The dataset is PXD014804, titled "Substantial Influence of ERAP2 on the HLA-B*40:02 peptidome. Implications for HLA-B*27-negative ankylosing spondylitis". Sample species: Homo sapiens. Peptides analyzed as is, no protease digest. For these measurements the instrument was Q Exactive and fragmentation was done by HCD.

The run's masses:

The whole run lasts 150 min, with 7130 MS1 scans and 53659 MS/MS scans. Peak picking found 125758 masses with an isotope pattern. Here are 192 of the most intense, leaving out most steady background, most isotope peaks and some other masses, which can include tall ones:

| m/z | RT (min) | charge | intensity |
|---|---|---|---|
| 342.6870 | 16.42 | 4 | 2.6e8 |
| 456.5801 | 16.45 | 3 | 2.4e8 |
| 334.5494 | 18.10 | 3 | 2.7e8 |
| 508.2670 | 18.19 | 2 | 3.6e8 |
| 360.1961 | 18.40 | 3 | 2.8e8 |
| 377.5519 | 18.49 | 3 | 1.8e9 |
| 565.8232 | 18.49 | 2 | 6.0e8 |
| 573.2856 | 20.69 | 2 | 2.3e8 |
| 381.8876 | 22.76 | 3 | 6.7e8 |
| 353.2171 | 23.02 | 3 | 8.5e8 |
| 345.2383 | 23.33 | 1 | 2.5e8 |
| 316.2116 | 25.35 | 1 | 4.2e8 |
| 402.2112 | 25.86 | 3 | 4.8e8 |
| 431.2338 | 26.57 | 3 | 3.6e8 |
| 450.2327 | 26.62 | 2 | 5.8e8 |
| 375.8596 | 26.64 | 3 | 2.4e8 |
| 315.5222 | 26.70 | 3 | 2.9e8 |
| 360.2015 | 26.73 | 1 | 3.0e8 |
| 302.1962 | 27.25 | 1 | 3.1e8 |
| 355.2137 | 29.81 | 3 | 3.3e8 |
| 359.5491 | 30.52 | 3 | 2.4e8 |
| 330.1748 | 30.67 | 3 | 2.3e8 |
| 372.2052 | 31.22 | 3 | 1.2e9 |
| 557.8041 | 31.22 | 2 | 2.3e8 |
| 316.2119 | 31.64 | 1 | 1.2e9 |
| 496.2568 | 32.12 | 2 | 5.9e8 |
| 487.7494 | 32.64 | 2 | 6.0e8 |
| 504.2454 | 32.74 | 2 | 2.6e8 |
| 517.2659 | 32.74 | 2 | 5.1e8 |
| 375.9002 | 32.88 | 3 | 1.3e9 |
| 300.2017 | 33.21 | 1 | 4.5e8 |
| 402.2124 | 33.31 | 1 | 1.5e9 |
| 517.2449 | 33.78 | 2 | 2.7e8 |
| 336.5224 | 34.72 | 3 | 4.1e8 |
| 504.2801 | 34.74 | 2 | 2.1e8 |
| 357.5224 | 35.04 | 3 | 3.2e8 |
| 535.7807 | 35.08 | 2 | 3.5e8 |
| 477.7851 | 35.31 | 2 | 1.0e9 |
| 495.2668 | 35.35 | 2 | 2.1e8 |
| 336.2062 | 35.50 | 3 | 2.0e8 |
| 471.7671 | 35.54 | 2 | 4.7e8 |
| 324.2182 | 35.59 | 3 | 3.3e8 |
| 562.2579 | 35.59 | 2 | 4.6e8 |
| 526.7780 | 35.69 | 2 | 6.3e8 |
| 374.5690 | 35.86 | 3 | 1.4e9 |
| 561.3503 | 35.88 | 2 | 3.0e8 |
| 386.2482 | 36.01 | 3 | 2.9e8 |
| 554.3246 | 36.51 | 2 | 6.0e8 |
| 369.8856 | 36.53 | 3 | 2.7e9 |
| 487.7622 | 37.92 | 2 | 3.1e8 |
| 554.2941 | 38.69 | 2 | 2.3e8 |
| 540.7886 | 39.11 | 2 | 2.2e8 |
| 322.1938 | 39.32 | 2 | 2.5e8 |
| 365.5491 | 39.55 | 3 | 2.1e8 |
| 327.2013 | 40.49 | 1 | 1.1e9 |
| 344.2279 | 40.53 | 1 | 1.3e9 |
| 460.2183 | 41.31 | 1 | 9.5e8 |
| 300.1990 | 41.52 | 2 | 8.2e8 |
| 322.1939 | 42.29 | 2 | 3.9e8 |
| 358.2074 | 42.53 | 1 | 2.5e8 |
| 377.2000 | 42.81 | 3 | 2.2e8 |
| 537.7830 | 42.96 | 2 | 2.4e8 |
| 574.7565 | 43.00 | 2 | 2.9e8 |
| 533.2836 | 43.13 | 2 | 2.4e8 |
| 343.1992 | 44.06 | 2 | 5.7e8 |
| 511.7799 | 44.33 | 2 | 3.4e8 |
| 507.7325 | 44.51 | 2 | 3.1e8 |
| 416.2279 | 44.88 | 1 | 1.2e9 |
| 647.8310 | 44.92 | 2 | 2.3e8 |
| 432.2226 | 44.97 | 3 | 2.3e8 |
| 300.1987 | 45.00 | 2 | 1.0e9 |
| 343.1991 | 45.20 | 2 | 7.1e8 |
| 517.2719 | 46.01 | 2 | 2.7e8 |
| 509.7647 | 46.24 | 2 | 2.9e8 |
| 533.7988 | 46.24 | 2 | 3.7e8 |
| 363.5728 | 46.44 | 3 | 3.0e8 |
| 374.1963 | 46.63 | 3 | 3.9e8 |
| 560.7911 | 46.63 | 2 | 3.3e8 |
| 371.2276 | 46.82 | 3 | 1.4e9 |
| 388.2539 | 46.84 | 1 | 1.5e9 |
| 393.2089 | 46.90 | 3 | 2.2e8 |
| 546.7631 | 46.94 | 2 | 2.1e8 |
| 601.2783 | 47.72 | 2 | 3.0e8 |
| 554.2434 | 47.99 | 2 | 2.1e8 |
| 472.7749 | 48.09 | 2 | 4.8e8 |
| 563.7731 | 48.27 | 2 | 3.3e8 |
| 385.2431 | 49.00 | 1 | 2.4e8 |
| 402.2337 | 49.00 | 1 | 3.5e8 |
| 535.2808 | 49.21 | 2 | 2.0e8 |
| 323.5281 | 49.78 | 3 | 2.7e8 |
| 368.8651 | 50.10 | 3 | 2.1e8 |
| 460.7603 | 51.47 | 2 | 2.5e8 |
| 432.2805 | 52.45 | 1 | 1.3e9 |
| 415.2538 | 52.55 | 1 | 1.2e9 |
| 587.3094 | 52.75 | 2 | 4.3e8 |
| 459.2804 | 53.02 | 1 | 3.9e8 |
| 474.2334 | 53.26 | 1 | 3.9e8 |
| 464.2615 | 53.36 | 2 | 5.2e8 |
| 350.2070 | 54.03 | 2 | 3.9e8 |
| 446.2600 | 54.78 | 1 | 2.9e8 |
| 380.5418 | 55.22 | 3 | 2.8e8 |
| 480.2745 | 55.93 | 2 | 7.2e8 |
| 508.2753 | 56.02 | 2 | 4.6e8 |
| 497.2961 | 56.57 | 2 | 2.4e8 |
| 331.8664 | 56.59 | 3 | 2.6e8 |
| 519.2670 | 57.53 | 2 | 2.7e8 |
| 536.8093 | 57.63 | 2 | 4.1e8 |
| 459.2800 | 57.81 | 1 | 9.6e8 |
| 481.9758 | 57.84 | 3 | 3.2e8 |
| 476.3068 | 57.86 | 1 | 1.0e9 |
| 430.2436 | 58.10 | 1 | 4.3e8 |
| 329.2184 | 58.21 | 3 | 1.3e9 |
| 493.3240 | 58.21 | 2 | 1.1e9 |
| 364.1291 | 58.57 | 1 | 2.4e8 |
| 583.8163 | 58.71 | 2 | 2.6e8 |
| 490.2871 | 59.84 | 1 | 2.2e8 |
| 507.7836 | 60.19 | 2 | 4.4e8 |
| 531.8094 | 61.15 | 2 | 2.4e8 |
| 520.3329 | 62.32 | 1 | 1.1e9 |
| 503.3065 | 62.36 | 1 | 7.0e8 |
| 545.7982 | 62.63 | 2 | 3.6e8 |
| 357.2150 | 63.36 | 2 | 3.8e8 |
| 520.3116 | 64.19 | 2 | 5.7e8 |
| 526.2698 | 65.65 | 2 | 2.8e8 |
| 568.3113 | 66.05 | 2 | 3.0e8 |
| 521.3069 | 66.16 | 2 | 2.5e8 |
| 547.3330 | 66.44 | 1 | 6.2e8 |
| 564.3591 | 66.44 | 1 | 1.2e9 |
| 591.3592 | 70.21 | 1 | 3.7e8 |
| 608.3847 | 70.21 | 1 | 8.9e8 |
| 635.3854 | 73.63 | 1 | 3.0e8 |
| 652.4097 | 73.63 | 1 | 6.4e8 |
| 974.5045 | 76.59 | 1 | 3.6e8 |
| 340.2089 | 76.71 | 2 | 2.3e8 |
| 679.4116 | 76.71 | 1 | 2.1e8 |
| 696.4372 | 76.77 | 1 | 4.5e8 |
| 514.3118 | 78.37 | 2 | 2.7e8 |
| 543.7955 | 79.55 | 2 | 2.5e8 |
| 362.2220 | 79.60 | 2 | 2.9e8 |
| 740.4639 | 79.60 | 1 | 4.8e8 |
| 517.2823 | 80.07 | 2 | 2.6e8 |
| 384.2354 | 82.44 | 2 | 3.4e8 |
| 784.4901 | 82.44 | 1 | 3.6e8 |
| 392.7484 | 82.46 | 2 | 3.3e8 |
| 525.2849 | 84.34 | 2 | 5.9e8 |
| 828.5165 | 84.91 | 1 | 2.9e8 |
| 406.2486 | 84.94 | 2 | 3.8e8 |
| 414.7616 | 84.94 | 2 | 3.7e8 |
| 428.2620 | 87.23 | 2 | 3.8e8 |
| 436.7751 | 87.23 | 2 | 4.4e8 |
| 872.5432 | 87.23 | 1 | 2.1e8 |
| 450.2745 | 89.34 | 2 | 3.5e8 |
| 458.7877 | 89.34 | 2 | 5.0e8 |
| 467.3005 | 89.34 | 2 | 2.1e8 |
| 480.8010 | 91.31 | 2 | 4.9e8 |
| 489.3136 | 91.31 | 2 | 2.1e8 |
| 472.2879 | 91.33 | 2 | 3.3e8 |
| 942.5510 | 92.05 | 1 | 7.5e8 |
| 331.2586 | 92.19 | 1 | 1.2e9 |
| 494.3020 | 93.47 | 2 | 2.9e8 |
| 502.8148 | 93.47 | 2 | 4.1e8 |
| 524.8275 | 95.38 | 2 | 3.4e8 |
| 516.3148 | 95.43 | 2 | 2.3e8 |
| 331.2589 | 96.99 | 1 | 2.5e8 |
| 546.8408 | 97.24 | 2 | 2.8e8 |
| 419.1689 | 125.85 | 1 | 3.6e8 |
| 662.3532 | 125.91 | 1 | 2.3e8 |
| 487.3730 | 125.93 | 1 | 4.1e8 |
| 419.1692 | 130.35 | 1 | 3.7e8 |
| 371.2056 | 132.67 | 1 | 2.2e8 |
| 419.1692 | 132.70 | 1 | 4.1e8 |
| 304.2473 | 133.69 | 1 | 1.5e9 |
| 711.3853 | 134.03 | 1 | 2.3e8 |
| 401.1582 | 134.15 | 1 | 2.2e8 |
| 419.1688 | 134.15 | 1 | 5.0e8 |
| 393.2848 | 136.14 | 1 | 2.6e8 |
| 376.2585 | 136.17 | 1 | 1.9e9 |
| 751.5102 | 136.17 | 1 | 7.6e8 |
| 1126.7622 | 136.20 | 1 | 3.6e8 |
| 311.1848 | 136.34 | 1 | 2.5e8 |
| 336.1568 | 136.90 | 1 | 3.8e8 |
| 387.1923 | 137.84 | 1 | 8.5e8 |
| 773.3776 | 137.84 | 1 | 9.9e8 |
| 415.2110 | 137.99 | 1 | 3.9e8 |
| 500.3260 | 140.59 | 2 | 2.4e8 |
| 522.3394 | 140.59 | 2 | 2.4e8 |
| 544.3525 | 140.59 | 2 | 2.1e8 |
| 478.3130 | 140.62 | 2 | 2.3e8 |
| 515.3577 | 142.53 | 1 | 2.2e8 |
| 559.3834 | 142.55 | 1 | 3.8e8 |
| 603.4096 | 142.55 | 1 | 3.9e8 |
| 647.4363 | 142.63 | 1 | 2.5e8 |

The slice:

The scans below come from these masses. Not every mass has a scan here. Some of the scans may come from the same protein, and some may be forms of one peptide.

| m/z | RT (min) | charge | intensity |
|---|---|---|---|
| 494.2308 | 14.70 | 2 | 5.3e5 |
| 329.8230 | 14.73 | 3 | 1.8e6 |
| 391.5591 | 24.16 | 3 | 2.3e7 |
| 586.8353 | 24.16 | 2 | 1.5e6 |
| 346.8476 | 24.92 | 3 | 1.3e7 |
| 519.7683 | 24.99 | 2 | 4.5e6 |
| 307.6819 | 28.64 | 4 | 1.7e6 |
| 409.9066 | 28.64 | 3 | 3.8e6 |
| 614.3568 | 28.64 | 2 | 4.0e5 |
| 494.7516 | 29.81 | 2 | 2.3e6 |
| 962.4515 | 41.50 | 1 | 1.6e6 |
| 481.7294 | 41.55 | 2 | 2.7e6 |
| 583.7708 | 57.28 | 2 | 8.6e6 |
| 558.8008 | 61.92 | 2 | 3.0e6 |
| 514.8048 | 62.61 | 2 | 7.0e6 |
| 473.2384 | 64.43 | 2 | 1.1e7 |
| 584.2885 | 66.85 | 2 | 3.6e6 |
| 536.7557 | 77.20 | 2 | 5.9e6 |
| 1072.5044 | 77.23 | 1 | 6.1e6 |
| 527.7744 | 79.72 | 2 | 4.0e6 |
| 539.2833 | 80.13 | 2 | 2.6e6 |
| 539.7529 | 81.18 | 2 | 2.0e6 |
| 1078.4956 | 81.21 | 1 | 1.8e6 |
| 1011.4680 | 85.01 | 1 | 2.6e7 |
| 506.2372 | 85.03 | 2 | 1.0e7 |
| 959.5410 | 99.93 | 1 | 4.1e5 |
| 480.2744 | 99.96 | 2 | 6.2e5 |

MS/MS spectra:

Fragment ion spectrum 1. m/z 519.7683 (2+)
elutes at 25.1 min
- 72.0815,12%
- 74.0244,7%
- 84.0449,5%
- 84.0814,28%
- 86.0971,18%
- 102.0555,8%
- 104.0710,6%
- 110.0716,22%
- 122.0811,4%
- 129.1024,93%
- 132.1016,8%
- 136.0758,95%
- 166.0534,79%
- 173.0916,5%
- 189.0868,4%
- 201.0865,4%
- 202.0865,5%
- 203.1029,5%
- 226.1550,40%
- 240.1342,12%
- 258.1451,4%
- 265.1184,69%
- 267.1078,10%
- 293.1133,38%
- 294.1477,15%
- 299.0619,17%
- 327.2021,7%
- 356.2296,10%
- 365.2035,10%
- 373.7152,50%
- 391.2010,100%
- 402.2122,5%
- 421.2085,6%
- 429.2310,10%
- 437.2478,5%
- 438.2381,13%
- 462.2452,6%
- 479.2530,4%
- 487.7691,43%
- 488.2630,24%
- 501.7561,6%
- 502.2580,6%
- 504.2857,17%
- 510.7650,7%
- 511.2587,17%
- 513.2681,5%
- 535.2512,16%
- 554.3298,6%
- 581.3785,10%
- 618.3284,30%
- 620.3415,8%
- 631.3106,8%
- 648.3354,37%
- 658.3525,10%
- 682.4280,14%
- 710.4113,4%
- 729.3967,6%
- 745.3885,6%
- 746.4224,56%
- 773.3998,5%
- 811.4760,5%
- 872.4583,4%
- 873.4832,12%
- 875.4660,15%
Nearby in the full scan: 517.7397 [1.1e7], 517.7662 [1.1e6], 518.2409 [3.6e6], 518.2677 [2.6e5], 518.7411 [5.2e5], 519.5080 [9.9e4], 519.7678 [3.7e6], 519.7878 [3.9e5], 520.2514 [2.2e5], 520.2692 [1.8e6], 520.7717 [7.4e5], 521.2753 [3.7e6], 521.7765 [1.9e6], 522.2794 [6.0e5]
Annotation:
mz,ion
166.05,y1
294.15,y2
391.20,y3
504.29,y4
618.33,y5
746.42,y6
373.72,y6 2+
875.47,y7
438.24,y7 2+
293.11,b2
421.21,b3
535.25,b4
648.34,b5
745.39,b6
873.48,b7
437.25,b7 2+
327.20,y3-CH4SO
554.33,y5-CH4SO
682.43,y6-CH4SO
729.40,y6-NH3
365.20,y6-NH3 2+
429.23,y7-H2O 2+
631.31,b5-NH3
265.12,a2
620.34,a5
487.77,prec-CH4SO 2+
510.77,prec-H2O 2+
511.26,prec-NH3 2+
226.16,PK internal
240.13,EK-H2O internal
258.15,EK internal
356.23,KNL internal
84.04,Imm-E-H2O
84.08,Imm-K-NH3
86.10,Imm-L/I
102.06,Imm-E
136.08,Imm-Y
Top candidate: YEKNLPKM[Oxidation]
Confidence: 99%
Alternatives: nothing close
Source protein: Arf-GAP with coiled-coil, ANK repeat and PH domain-containing protein 2 (ACAP2, Q15057)

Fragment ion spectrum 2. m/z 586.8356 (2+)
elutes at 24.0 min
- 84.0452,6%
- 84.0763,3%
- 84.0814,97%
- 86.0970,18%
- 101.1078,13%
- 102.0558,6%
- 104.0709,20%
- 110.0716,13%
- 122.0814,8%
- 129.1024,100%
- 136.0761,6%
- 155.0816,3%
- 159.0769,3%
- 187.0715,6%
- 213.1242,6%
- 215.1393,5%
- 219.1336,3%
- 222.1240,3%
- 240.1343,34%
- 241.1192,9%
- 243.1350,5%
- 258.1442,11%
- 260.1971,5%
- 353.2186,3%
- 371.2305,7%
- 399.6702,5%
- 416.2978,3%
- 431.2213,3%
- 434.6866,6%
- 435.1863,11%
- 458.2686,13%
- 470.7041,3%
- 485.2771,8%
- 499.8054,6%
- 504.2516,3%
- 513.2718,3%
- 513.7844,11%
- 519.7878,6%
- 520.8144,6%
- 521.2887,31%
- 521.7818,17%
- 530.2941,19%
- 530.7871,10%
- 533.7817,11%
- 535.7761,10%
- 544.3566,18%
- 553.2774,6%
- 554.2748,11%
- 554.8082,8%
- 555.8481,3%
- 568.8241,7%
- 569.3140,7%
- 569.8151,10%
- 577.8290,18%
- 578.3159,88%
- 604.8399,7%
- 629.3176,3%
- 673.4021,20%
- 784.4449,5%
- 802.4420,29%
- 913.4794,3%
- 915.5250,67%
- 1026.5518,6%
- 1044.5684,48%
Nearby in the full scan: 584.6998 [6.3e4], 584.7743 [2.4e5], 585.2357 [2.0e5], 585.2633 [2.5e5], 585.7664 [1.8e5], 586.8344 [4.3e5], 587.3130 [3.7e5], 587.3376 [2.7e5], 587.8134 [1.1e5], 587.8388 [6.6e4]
Annotation:
mz,ion
260.20,y2
416.30,y3
544.36,y4
673.40,y5
802.44,y6
915.53,y7
458.27,y7 2+
1044.57,y8
258.14,b2
371.23,b3
629.32,b5
913.48,b7
521.29,b8 2+
1026.55,y8-H2O
513.78,y8-H2O 2+
240.13,b2-H2O
241.12,b2-NH3
353.22,b3-H2O
101.11,a1
577.83,prec-H2O 2+
578.32,prec-NH3 2+
215.14,EL-CO internal
243.14,EL internal
84.05,Imm-E-H2O
84.08,Imm-K-NH3
86.10,Imm-L/I
102.06,Imm-E
Top candidate: KELEEQRKL
Confidence: 99%
Alternatives: nothing close
Source protein: Pre-mRNA-splicing factor SLU7 (SLU7, O95391)

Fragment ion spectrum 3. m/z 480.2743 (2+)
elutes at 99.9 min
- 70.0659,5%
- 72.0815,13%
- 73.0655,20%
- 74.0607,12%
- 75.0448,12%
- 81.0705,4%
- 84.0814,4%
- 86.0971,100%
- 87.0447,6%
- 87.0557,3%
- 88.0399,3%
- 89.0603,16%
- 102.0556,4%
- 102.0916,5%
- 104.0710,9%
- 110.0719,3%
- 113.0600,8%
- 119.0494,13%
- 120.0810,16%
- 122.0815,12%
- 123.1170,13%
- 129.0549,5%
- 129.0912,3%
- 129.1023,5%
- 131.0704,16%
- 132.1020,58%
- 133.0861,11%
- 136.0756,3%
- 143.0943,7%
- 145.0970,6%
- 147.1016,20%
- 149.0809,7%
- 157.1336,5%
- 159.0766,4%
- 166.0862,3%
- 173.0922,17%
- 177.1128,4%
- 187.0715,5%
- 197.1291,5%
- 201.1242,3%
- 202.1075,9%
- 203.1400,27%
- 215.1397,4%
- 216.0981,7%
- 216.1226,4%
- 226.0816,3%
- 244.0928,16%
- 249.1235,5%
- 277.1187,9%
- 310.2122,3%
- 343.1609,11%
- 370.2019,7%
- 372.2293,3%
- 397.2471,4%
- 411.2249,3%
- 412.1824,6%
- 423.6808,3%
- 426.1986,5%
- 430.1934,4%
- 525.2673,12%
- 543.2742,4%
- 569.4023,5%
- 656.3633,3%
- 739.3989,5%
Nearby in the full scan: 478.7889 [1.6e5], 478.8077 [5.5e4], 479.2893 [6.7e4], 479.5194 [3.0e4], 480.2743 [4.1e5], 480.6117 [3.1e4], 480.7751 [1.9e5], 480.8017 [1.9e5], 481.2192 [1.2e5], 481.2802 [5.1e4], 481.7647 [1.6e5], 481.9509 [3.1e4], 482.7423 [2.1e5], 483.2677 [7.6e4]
Annotation:
mz,ion
132.10,y1
203.14,y2
244.09,b2
343.16,b3
430.19,b4
543.27,b5
656.36,b6
226.08,b2-H2O
412.18,b4-H2O
525.27,b5-H2O
739.40,b7-H2O
87.06,a1
216.10,a2
145.10,TA-CO internal
173.09,TA internal
197.13,LT-H2O internal
201.12,SL internal
215.14,LT internal
72.08,Imm-V
74.06,Imm-T
86.10,Imm-L/I
102.06,Imm-E
Top candidate: NEVSLLTAL
Confidence: 98%
Alternatives: nothing close
Source protein: Peroxisome proliferator-activated receptor gamma coactivator-related protein 1 (PPRC1, Q5VV67)

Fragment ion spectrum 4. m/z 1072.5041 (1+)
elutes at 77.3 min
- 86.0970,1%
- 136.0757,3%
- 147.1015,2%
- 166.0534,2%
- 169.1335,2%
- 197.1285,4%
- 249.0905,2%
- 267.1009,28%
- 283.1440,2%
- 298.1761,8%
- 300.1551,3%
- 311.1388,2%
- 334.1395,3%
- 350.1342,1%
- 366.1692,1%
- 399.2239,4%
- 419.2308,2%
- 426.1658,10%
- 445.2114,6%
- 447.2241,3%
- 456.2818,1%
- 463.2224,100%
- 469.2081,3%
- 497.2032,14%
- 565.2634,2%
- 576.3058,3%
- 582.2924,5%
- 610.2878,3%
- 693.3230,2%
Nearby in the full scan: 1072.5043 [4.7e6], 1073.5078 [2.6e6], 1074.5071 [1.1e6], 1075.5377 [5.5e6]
Annotation:
mz,ion
166.05,y1
267.10,y2
366.17,y3
463.22,y4
576.31,y5
311.14,b2
426.17,b3
497.20,b4
610.29,b5
249.09,y2-H2O
399.22,y4-CH4SO
445.21,y4-H2O
283.14,a2
469.21,a4
582.29,a5
169.13,PV-CO internal
197.13,PV internal
298.18,PVT internal
300.16,DAI internal
334.14,FDA internal
447.22,FDAI internal
86.10,Imm-L/I
136.08,Imm-Y
Top candidate: YFDAIPVTM[Oxidation]
Confidence: 99%
Alternatives: nothing close
Source protein: Lysophosphatidylcholine acyltransferase 1 (LPCAT1, Q8NF37)

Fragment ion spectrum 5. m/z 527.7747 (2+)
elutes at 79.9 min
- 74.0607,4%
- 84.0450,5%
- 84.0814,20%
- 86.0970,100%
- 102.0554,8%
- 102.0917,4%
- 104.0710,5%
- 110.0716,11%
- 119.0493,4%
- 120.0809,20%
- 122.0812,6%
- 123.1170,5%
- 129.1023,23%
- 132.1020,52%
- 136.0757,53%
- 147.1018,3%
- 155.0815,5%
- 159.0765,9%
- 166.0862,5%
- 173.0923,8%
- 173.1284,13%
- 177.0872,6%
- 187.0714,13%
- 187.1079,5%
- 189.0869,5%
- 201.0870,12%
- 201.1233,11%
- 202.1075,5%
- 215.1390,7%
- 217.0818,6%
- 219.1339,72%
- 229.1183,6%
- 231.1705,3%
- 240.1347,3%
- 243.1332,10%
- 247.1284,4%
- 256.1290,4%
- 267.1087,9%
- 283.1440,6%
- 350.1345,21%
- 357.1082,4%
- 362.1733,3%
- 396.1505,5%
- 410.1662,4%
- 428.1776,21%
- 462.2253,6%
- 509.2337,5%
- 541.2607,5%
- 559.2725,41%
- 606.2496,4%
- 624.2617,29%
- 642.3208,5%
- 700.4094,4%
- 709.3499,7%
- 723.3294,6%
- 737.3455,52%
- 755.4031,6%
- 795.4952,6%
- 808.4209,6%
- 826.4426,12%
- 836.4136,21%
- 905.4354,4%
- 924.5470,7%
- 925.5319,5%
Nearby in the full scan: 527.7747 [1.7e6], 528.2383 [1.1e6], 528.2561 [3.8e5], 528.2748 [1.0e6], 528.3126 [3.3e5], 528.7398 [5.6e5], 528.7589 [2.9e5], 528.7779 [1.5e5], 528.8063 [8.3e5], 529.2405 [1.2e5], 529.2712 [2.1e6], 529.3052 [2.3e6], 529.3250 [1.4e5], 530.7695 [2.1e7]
Annotation:
mz,ion
132.10,y1
219.13,y2
267.11,b2
396.15,b3
509.23,b4
624.26,b5
737.35,b6
836.41,b7
462.23,b8 2+
201.12,y2-H2O
606.25,b5-H2O
905.44,b8-H2O
709.35,a6
808.42,a7
187.11,VS internal
215.14,EI-CO internal
229.12,ID internal
243.13,EI internal
84.05,Imm-E-H2O
86.10,Imm-L/I
102.06,Imm-E
110.07,Imm-H
Top candidate: HEEIDLVSL
Confidence: 99%
Alternatives: nothing close
Source protein: THO complex subunit 5 (THOC5, Q13769)

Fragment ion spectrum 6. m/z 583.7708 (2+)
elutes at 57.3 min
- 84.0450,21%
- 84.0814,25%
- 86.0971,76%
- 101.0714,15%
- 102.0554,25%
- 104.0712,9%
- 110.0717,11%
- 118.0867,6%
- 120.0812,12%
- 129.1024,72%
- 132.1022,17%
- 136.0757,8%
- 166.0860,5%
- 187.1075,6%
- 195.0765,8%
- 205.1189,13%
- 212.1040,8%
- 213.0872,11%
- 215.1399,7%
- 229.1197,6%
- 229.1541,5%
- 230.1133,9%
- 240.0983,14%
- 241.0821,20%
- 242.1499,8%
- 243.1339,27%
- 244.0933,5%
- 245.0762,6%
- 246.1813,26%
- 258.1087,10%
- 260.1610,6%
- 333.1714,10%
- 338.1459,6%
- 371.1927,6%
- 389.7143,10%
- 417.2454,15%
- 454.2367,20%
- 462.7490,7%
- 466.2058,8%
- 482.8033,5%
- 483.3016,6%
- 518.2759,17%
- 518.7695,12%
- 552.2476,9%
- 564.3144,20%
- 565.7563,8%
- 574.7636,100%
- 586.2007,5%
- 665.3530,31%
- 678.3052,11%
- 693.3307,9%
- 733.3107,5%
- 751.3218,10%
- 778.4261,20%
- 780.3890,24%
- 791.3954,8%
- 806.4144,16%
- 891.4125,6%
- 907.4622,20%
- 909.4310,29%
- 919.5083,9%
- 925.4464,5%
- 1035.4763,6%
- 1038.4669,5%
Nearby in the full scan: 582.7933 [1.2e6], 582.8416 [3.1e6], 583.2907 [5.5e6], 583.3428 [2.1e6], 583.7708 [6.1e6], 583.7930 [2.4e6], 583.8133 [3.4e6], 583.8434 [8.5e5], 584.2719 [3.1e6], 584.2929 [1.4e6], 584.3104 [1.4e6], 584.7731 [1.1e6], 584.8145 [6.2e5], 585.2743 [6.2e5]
Annotation:
mz,ion
132.10,y1
417.25,y3
564.31,y4
780.39,y6
909.43,y7
1038.47,y8
258.11,b2
243.13,y2-H2O
891.41,y7-H2O
240.10,b2-H2O
241.08,b2-NH3
586.20,b5-NH3
101.07,a1
230.11,a2
574.76,prec-H2O 2+
245.08,ED internal
84.05,Imm-E-H2O
86.10,Imm-L/I
102.06,Imm-E
120.08,Imm-F
Top candidate: QEEDTFREL
Confidence: 99%
Alternatives: nothing close
Source protein: ATPase family AAA domain-containing protein 2 (ATAD2, Q6PL18)
Apparently also in the isolation window: AEHQINLIKV, charge 2, m/z 582.84; its peaks: y1 118.09, y2 246.18, b3 338.15, b4 466.21, b6 693.33, b7 806.41

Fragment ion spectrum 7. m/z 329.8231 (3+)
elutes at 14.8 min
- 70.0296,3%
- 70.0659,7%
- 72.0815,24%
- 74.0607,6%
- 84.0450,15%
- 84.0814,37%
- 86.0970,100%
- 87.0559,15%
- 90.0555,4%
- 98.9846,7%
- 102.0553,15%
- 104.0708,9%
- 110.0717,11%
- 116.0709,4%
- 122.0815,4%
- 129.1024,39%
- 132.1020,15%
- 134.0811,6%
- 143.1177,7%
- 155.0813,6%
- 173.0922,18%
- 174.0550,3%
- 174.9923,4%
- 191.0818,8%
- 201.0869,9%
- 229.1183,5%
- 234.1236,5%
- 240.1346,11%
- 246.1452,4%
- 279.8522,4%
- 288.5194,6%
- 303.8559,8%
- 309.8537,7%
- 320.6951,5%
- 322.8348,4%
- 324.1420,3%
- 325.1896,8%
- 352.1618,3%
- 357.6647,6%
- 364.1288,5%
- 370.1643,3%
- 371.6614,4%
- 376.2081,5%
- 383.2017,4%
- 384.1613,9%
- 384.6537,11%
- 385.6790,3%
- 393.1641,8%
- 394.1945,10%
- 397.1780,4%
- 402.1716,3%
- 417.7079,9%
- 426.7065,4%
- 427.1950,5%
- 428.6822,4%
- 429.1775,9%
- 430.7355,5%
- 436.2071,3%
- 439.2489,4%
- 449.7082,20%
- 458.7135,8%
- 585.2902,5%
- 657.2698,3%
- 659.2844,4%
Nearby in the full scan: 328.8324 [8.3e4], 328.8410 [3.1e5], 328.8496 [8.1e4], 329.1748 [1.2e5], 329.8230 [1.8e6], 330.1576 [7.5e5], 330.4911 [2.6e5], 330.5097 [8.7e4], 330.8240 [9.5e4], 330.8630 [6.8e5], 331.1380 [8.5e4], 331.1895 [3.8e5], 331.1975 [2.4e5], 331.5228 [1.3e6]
Annotation:
mz,ion
132.10,y1
246.15,y2
383.20,y3
659.28,y5
394.19,y6 2+
458.71,y7 2+
201.09,b2
371.66,b6 2+
428.68,b7 2+
229.12,y2-NH3
385.68,y6-NH3 2+
449.71,y7-H2O 2+
173.09,a2
324.14,prec-NH3 3+
84.05,Imm-E-H2O
84.08,Imm-K-NH3
86.10,Imm-L/I
87.06,Imm-N
102.06,Imm-E
110.07,Imm-H
Top candidate: AEKEM[Oxidation]HNL
Confidence: 99%
Alternatives: nothing close
Source protein: Serine/threonine-protein kinase RIO3 (RIOK3, O14730)

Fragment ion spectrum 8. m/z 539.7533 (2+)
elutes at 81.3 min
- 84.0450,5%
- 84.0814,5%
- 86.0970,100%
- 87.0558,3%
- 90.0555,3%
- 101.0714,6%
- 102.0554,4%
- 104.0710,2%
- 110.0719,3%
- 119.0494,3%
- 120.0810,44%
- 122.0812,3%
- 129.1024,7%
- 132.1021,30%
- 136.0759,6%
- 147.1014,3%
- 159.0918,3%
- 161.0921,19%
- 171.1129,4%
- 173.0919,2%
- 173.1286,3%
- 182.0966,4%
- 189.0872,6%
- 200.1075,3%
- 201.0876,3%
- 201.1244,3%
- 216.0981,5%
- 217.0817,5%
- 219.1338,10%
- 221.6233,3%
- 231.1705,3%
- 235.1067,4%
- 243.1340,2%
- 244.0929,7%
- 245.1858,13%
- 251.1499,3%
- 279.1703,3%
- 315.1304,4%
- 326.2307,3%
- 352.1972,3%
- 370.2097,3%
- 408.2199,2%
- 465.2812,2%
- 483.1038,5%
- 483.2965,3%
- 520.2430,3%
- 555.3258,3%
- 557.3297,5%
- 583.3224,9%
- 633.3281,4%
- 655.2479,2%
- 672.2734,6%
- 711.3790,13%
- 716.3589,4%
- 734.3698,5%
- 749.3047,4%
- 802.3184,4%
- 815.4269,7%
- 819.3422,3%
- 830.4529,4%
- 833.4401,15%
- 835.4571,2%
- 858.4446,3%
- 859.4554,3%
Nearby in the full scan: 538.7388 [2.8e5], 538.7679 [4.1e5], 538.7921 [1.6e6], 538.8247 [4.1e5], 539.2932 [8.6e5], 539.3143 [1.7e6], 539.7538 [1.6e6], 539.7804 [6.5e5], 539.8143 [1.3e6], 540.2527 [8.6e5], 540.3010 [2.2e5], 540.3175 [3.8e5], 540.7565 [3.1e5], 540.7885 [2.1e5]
Annotation:
mz,ion
90.06,y1
161.09,y2
244.09,b2
315.13,b3
672.27,b6
819.34,b7
655.25,b6-NH3
802.32,b7-NH3
87.06,a1
216.10,a2
84.05,Imm-E-H2O
102.06,Imm-E
120.08,Imm-F
159.09,Imm-W
Top candidate: NEAWNGFVAA
Confidence: 99%
Alternatives: nothing close
Source protein: Apolipoprotein L1 (APOL1, O14791)

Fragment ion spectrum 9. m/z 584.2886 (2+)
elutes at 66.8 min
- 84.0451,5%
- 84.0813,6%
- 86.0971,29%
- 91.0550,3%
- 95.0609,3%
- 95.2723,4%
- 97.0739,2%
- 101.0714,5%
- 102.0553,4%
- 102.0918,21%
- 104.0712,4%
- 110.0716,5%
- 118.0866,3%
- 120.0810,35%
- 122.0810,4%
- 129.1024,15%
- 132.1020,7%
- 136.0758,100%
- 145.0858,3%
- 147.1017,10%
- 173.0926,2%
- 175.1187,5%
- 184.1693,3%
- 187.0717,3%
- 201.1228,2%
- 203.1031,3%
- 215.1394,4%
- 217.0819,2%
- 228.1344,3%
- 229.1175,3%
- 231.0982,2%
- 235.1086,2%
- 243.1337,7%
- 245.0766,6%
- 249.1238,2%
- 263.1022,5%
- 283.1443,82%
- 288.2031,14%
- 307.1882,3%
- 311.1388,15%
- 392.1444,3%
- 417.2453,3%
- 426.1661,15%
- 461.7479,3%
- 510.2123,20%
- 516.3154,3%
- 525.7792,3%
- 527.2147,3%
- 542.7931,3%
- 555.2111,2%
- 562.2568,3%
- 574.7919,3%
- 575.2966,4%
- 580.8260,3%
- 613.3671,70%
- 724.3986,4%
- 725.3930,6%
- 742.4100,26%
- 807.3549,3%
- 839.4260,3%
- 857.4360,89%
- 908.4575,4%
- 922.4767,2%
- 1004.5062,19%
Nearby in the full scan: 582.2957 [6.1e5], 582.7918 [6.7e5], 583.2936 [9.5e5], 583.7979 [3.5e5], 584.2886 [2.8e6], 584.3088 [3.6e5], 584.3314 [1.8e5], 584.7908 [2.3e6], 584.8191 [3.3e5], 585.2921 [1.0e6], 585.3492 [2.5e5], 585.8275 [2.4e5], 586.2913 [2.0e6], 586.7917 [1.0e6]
Annotation:
mz,ion
175.12,y1
288.20,y2
417.25,y3
516.32,y4
613.37,y5
307.19,y5 2+
742.41,y6
857.44,y7
1004.51,y8
311.14,b2
426.17,b3
555.21,b4
724.40,y6-H2O
839.43,y7-H2O
283.14,a2
527.21,a4
201.12,VE-CO internal
215.14,EL-CO internal
217.08,DE-CO internal
229.12,VE internal
235.11,FD-CO internal
243.13,EL internal
245.08,DE internal
263.10,FD internal
392.14,FDE internal
84.05,Imm-E-H2O
86.10,Imm-L/I
102.06,Imm-E
120.08,Imm-F
136.08,Imm-Y
Top candidate: YFDEPVELR
Confidence: 99%
Alternatives: nothing close
Source protein: ADP-ribosylation factor GTPase-activating protein 3 (ARFGAP3, Q9NP61)

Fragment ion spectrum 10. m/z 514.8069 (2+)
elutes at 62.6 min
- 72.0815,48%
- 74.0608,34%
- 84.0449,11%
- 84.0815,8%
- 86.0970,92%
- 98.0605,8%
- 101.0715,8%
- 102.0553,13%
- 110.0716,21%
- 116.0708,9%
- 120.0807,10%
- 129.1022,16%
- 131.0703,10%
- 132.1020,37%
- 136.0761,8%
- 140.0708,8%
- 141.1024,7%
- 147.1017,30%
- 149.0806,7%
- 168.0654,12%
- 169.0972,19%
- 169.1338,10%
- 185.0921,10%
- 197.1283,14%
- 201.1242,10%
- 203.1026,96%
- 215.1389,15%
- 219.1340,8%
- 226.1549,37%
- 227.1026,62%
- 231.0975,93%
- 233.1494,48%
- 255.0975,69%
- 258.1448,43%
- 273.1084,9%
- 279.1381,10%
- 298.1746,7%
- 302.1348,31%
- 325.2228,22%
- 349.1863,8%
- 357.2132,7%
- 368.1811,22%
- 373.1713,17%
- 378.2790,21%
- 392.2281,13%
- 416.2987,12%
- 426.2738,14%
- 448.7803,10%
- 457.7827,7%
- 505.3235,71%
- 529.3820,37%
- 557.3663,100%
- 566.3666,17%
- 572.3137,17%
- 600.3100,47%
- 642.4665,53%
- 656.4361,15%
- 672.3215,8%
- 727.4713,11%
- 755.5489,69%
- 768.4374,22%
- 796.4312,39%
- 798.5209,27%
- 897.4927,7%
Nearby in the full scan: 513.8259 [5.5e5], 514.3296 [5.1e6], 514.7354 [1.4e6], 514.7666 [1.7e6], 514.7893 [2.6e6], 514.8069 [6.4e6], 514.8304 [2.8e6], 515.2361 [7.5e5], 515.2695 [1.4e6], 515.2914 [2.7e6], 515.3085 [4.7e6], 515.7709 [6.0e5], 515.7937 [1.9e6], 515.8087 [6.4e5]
Annotation:
mz,ion
132.10,y1
233.15,y2
557.37,y5
656.44,y6
727.47,y7
231.10,b2
302.13,b3
373.17,b4
215.14,y2-H2O
74.06,a1
203.10,a2
169.13,VP-CO internal
197.13,VP internal
201.12,VT internal
226.15,PK internal
325.22,VPK internal
426.27,PKVT internal
72.08,Imm-V
84.04,Imm-E-H2O
84.08,Imm-K-NH3
86.10,Imm-L/I
102.06,Imm-E
Top candidate: TEAAVPKVTL
Confidence: 90%
Alternatives: nothing close
Source protein: Peroxisome proliferator-activated receptor gamma coactivator-related protein 1 (PPRC1, Q5VV67)

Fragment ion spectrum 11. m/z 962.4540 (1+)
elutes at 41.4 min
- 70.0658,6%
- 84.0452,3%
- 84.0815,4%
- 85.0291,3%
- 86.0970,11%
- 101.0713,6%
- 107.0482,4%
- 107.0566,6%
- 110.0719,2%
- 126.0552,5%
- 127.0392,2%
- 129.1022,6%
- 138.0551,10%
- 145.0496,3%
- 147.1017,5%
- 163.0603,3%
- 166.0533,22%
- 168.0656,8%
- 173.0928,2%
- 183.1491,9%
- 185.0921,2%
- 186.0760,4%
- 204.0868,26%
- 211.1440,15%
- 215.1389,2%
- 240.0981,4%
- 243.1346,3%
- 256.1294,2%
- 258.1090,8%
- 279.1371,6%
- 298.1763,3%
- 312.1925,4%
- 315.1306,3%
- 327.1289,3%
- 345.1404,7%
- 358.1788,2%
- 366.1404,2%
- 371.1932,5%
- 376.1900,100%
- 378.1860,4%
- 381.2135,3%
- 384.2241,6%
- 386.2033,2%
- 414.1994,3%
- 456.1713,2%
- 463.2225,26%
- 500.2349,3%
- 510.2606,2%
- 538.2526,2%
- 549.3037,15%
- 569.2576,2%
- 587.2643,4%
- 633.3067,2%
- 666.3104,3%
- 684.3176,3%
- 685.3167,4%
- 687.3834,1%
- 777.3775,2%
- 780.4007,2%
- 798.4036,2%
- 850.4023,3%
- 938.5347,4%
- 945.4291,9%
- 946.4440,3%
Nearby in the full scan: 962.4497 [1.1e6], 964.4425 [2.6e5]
Annotation:
mz,ion
166.05,y1
279.14,y2
376.19,y3
463.22,y4
243.13,b2
371.19,b3
500.23,b4
587.26,b5
684.32,b6
312.19,y3-CH4SO
358.18,y3-H2O
569.26,b5-H2O
666.31,b6-H2O
215.14,a2
945.43,prec-NH3
183.15,PI-CO internal
185.09,SP internal
211.14,PI internal
240.10,EQ-H2O internal
258.11,EQ internal
298.18,SPI internal
327.13,QES-H2O internal
345.14,QES internal
70.07,Imm-P
84.05,Imm-E-H2O
86.10,Imm-L/I
101.07,Imm-Q
Top candidate: IEQESPIM[Oxidation]
Confidence: 99%
Alternatives: nothing close
Source protein: ADP-ribosylation factor GTPase-activating protein 3 (ARFGAP3, Q9NP61)

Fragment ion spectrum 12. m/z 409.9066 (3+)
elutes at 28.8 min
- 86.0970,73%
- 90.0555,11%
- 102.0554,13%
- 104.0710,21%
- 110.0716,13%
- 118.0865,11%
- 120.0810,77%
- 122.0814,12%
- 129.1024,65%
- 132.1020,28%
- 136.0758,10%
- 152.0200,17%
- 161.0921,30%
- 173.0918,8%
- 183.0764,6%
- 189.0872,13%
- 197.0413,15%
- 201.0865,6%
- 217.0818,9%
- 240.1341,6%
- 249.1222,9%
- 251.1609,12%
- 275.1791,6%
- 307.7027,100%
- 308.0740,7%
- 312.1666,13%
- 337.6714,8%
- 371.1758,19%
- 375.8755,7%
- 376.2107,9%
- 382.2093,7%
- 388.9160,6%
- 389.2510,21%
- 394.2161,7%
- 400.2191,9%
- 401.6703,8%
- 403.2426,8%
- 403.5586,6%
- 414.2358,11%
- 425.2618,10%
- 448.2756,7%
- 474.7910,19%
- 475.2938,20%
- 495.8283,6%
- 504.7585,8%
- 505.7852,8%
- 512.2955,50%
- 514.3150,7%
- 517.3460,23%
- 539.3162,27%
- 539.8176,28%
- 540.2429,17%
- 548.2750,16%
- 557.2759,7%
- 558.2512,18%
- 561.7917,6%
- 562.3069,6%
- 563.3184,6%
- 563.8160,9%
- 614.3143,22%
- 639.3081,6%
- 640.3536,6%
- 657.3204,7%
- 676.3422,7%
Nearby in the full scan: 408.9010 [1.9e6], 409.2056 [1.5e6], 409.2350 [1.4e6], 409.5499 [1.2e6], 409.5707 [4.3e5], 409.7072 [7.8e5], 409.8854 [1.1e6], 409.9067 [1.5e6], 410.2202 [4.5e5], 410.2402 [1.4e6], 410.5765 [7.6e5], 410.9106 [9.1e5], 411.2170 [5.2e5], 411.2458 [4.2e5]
Annotation:
mz,ion
132.10,y1
389.25,y3
517.35,y4
307.70,y5 2+
514.32,y9 2+
201.09,b2
400.22,b4
614.31,b6
183.08,b2-H2O
382.21,b4-H2O
173.09,a2
414.24,KAVD internal
86.10,Imm-L/I
102.06,Imm-E
Top candidate: AEKAVDPKTRL
Confidence: 99%
Alternatives: nothing close
Source protein: Serine/threonine-protein kinase RIO3 (RIOK3, O14730)

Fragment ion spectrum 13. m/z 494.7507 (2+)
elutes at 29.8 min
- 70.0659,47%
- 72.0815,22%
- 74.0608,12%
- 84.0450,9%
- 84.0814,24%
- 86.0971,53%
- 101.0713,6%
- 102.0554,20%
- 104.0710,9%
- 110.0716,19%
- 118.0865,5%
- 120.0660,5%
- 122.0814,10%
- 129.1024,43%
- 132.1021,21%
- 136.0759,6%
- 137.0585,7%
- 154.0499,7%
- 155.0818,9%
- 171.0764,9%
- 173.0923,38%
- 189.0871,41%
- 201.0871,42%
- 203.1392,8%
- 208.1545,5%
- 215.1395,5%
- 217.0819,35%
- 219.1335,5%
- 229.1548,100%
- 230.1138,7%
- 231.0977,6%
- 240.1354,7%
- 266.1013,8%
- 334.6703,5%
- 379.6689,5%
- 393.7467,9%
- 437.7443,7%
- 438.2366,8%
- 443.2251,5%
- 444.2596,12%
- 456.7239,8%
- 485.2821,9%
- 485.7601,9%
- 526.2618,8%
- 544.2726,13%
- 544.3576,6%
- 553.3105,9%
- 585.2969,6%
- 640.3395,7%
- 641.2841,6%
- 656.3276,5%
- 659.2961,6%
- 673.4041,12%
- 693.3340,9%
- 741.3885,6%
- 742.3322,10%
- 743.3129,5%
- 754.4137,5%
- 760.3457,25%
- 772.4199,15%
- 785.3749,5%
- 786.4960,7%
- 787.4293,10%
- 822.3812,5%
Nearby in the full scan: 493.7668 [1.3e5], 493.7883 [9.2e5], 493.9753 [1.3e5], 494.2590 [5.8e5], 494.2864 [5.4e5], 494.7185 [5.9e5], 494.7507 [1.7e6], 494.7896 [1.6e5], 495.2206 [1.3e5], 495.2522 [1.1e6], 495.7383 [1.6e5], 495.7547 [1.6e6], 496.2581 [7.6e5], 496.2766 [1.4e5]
Annotation:
mz,ion
132.10,y1
229.15,y2
772.42,y7
217.08,b2
659.30,b6
760.35,b7
754.41,y7-H2O
641.28,b6-H2O
742.33,b7-H2O
189.09,a2
155.08,AT-H2O internal
173.09,AT internal
443.23,ENKA internal
70.07,Imm-P
74.06,Imm-T
84.05,Imm-E-H2O
84.08,Imm-K-NH3
86.10,Imm-L/I
102.06,Imm-E
Top candidate: SEENKATPL
Confidence: 99%
Alternatives: nothing close
Source protein: Arf-GAP with coiled-coil, ANK repeat and PH domain-containing protein 2 (ACAP2, Q15057)

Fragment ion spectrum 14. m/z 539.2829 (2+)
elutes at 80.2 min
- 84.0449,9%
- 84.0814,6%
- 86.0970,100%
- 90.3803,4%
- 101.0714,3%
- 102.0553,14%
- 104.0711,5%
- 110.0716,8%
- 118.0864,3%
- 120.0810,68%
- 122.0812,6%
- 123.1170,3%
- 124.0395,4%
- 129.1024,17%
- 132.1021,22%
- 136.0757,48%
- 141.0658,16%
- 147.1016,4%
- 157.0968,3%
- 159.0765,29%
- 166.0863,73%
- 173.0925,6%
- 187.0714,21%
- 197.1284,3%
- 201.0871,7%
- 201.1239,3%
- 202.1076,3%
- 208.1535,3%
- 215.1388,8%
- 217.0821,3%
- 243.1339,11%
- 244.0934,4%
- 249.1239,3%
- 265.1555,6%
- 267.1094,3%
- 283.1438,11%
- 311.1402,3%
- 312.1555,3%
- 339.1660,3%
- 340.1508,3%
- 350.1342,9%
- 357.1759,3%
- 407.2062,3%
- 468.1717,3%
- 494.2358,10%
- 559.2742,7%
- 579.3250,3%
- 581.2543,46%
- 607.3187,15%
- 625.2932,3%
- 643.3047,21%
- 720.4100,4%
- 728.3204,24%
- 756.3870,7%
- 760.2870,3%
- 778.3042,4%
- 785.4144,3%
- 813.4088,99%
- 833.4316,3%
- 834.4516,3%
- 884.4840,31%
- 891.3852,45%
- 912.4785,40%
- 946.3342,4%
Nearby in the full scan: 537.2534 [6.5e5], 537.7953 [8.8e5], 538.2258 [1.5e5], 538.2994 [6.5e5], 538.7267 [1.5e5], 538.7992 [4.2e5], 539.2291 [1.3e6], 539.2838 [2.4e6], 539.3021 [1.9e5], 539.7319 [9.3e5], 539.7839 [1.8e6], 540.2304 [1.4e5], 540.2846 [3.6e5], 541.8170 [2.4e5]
Annotation:
mz,ion
166.09,y1
265.16,y2
643.30,b5
756.39,b6
813.41,b7
407.21,b7 2+
912.48,b8
625.29,b5-H2O
785.41,a7
884.48,a8
129.10,GV-CO internal
157.10,GV internal
215.14,EL-CO internal
243.13,EL internal
84.04,Imm-E-H2O
86.10,Imm-L/I
102.06,Imm-E
120.08,Imm-F
Top candidate: RELEDLGVF
Confidence: 95%
Alternatives: nothing close
Source protein: ATPase family AAA domain-containing protein 2 (ATAD2, Q6PL18)

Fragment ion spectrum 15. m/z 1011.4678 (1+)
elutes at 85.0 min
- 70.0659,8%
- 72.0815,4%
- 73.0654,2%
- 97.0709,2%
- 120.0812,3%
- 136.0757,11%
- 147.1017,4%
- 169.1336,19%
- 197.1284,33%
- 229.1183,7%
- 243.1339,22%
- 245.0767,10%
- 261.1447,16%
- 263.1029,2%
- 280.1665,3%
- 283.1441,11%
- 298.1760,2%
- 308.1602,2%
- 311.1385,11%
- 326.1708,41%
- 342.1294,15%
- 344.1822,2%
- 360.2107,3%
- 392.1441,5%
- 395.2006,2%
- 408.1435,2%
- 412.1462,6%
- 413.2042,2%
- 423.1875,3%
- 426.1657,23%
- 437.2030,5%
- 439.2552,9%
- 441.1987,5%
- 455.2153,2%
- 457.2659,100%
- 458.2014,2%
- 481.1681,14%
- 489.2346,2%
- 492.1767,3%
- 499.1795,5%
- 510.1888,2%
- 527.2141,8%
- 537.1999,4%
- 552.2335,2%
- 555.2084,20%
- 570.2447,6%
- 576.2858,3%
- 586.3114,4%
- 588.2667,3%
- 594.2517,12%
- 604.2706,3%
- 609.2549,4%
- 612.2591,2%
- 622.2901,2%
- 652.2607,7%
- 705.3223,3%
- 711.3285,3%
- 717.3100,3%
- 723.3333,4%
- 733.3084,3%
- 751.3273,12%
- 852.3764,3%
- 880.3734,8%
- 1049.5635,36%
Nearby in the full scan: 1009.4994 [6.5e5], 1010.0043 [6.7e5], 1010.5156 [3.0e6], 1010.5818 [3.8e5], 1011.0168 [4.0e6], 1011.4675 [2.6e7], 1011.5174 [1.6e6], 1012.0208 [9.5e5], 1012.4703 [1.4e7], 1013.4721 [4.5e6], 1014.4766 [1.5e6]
Against scan 9, the neutral mass is about 156.10 Da lighter. Shared peaks include that scan's b2, b3 and b4. Moved by the same mass: scan 9's y3 to 261.14 (y2 here), y4 to 360.21 (y3 here), y5 to 457.27 (y4 here), y6 to 586.31 (y5 here).
Annotation:
mz,ion
261.14,y2
360.21,y3
457.27,y4
586.31,y5
311.14,b2
426.17,b3
555.21,b4
652.26,b5
751.33,b6
880.37,b7
243.13,y2-H2O
439.26,y4-H2O
537.20,b4-H2O
283.14,a2
527.21,a4
723.33,a6
852.38,a7
169.13,PV-CO internal
197.13,PV internal
229.12,VE internal
245.08,DE internal
263.10,FD internal
308.16,EPV-H2O internal
326.17,EPV internal
342.13,DEP internal
392.14,FDE internal
441.20,DEPV internal
455.22,EPVE internal
70.07,Imm-P
72.08,Imm-V
120.08,Imm-F
136.08,Imm-Y
Top candidate: YFDEPVEL
Confidence: 99%
Alternatives: nothing close
Source protein: ADP-ribosylation factor GTPase-activating protein 3 (ARFGAP3, Q9NP61)

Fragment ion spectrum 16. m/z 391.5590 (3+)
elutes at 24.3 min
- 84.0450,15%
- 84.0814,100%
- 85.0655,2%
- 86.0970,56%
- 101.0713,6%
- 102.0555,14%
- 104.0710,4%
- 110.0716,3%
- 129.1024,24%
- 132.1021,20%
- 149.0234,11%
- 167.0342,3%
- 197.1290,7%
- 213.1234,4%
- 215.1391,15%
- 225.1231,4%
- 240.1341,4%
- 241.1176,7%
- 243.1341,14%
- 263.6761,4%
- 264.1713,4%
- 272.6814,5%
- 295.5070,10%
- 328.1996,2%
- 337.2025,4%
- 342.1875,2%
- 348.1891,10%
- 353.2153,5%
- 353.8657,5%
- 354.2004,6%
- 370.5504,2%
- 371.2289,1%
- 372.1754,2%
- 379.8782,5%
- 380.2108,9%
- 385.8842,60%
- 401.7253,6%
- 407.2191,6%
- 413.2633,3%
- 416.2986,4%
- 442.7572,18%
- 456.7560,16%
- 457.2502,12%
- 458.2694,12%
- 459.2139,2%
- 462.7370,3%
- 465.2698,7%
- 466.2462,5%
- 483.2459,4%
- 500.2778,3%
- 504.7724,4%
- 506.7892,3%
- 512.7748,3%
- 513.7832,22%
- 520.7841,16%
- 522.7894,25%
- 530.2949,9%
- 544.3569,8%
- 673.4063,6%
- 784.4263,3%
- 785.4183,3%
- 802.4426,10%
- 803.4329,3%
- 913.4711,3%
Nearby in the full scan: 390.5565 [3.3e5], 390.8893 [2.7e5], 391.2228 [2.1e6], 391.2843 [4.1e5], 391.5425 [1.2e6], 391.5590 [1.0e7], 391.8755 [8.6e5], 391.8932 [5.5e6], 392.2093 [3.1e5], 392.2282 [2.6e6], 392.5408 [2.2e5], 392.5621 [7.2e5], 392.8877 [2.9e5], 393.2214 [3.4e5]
The same neutral mass as scan 2, at another charge and at about the same time. Recurring here: that scan's b3, b7, y3, y4, y5, y6 and y7 2+.
Annotation:
mz,ion
132.10,y1
416.30,y3
544.36,y4
272.68,y4 2+
673.41,y5
337.20,y5 2+
802.44,y6
401.73,y6 2+
458.27,y7 2+
522.79,y8 2+
371.23,b3
500.28,b4
913.47,b7
264.17,y4-NH3 2+
328.20,y5-H2O 2+
784.43,y6-H2O
785.42,y6-NH3
513.78,y8-H2O 2+
240.13,b2-H2O
241.12,b2-NH3
353.22,b3-H2O
354.20,b3-NH3
483.25,b4-NH3
512.77,b8-NH3 2+
385.88,prec-NH3 3+
215.14,EL-CO internal
225.12,EL-H2O internal
243.13,EL internal
372.18,ELE internal
413.26,QRK internal
84.05,Imm-E-H2O
84.08,Imm-K-NH3
86.10,Imm-L/I
101.07,Imm-Q
102.06,Imm-E
Top candidate: KELEEQRKL
Confidence: 99%
Alternatives: nothing close
Source protein: Pre-mRNA-splicing factor SLU7 (SLU7, O95391)

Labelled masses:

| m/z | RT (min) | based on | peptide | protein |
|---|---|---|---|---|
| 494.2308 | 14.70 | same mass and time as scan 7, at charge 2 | AEKEM[Oxidation]HNL | RIOK3 |
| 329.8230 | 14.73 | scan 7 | AEKEM[Oxidation]HNL | RIOK3 |
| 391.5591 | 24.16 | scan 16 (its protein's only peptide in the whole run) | KELEEQRKL | SLU7 (rests on one peptide) |
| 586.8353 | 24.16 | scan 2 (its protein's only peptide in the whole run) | KELEEQRKL | SLU7 (rests on one peptide) |
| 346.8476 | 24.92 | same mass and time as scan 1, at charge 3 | YEKNLPKM[Oxidation] | ACAP2 |
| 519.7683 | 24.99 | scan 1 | YEKNLPKM[Oxidation] | ACAP2 |
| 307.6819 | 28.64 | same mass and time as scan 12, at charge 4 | AEKAVDPKTRL | RIOK3 |
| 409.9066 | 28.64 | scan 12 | AEKAVDPKTRL | RIOK3 |
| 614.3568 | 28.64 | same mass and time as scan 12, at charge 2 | AEKAVDPKTRL | RIOK3 |
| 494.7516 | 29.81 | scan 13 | SEENKATPL | ACAP2 |
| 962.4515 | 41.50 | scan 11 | IEQESPIM[Oxidation] | ARFGAP3 |
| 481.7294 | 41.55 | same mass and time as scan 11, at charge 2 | IEQESPIM[Oxidation] | ARFGAP3 |
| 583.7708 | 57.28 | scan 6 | QEEDTFREL | ATAD2 |
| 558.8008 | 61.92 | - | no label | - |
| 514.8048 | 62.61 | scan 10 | TEAAVPKVTL | PPRC1 |
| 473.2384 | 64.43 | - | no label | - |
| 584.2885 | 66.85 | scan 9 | YFDEPVELR | ARFGAP3 |
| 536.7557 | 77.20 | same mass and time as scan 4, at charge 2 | YFDAIPVTM[Oxidation] | LPCAT1 |
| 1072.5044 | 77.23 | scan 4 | YFDAIPVTM[Oxidation] | LPCAT1 |
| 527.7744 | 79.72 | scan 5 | HEEIDLVSL | THOC5 |
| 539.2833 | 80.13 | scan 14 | RELEDLGVF | ATAD2 |
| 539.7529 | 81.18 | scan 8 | NEAWNGFVAA | APOL1 |
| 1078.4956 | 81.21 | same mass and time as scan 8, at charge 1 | NEAWNGFVAA | APOL1 |
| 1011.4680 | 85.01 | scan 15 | YFDEPVEL | ARFGAP3 |
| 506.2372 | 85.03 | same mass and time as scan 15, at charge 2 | YFDEPVEL | ARFGAP3 |
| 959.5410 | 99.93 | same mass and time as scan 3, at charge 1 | NEVSLLTAL | PPRC1 |
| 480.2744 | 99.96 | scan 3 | NEVSLLTAL | PPRC1 |

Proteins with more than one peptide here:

- Scans 1 and 13: 2 peptides of Arf-GAP with coiled-coil, ANK repeat and PH domain-containing protein 2 (ACAP2, Q15057). These scans cover residues 615-622 and 637-645 of its 778 residues.
- Scans 3 and 10: 2 peptides of Peroxisome proliferator-activated receptor gamma coactivator-related protein 1 (PPRC1, Q5VV67). These scans cover residues 123-131 and 398-407 of its 1664 residues.
- Scans 6 and 14: 2 peptides of ATPase family AAA domain-containing protein 2 (ATAD2, Q6PL18). These scans cover residues 200-208 and 981-989 of its 1390 residues.
- Scans 7 and 12: 2 peptides of Serine/threonine-protein kinase RIO3 (RIOK3, O14730). These scans cover residues 229-239 and 329-336 of its 519 residues.
- Scans 9, 11 and 15: 3 peptides of ADP-ribosylation factor GTPase-activating protein 3 (ARFGAP3, Q9NP61). These scans cover residues 327-334 and 356-364 of its 516 residues.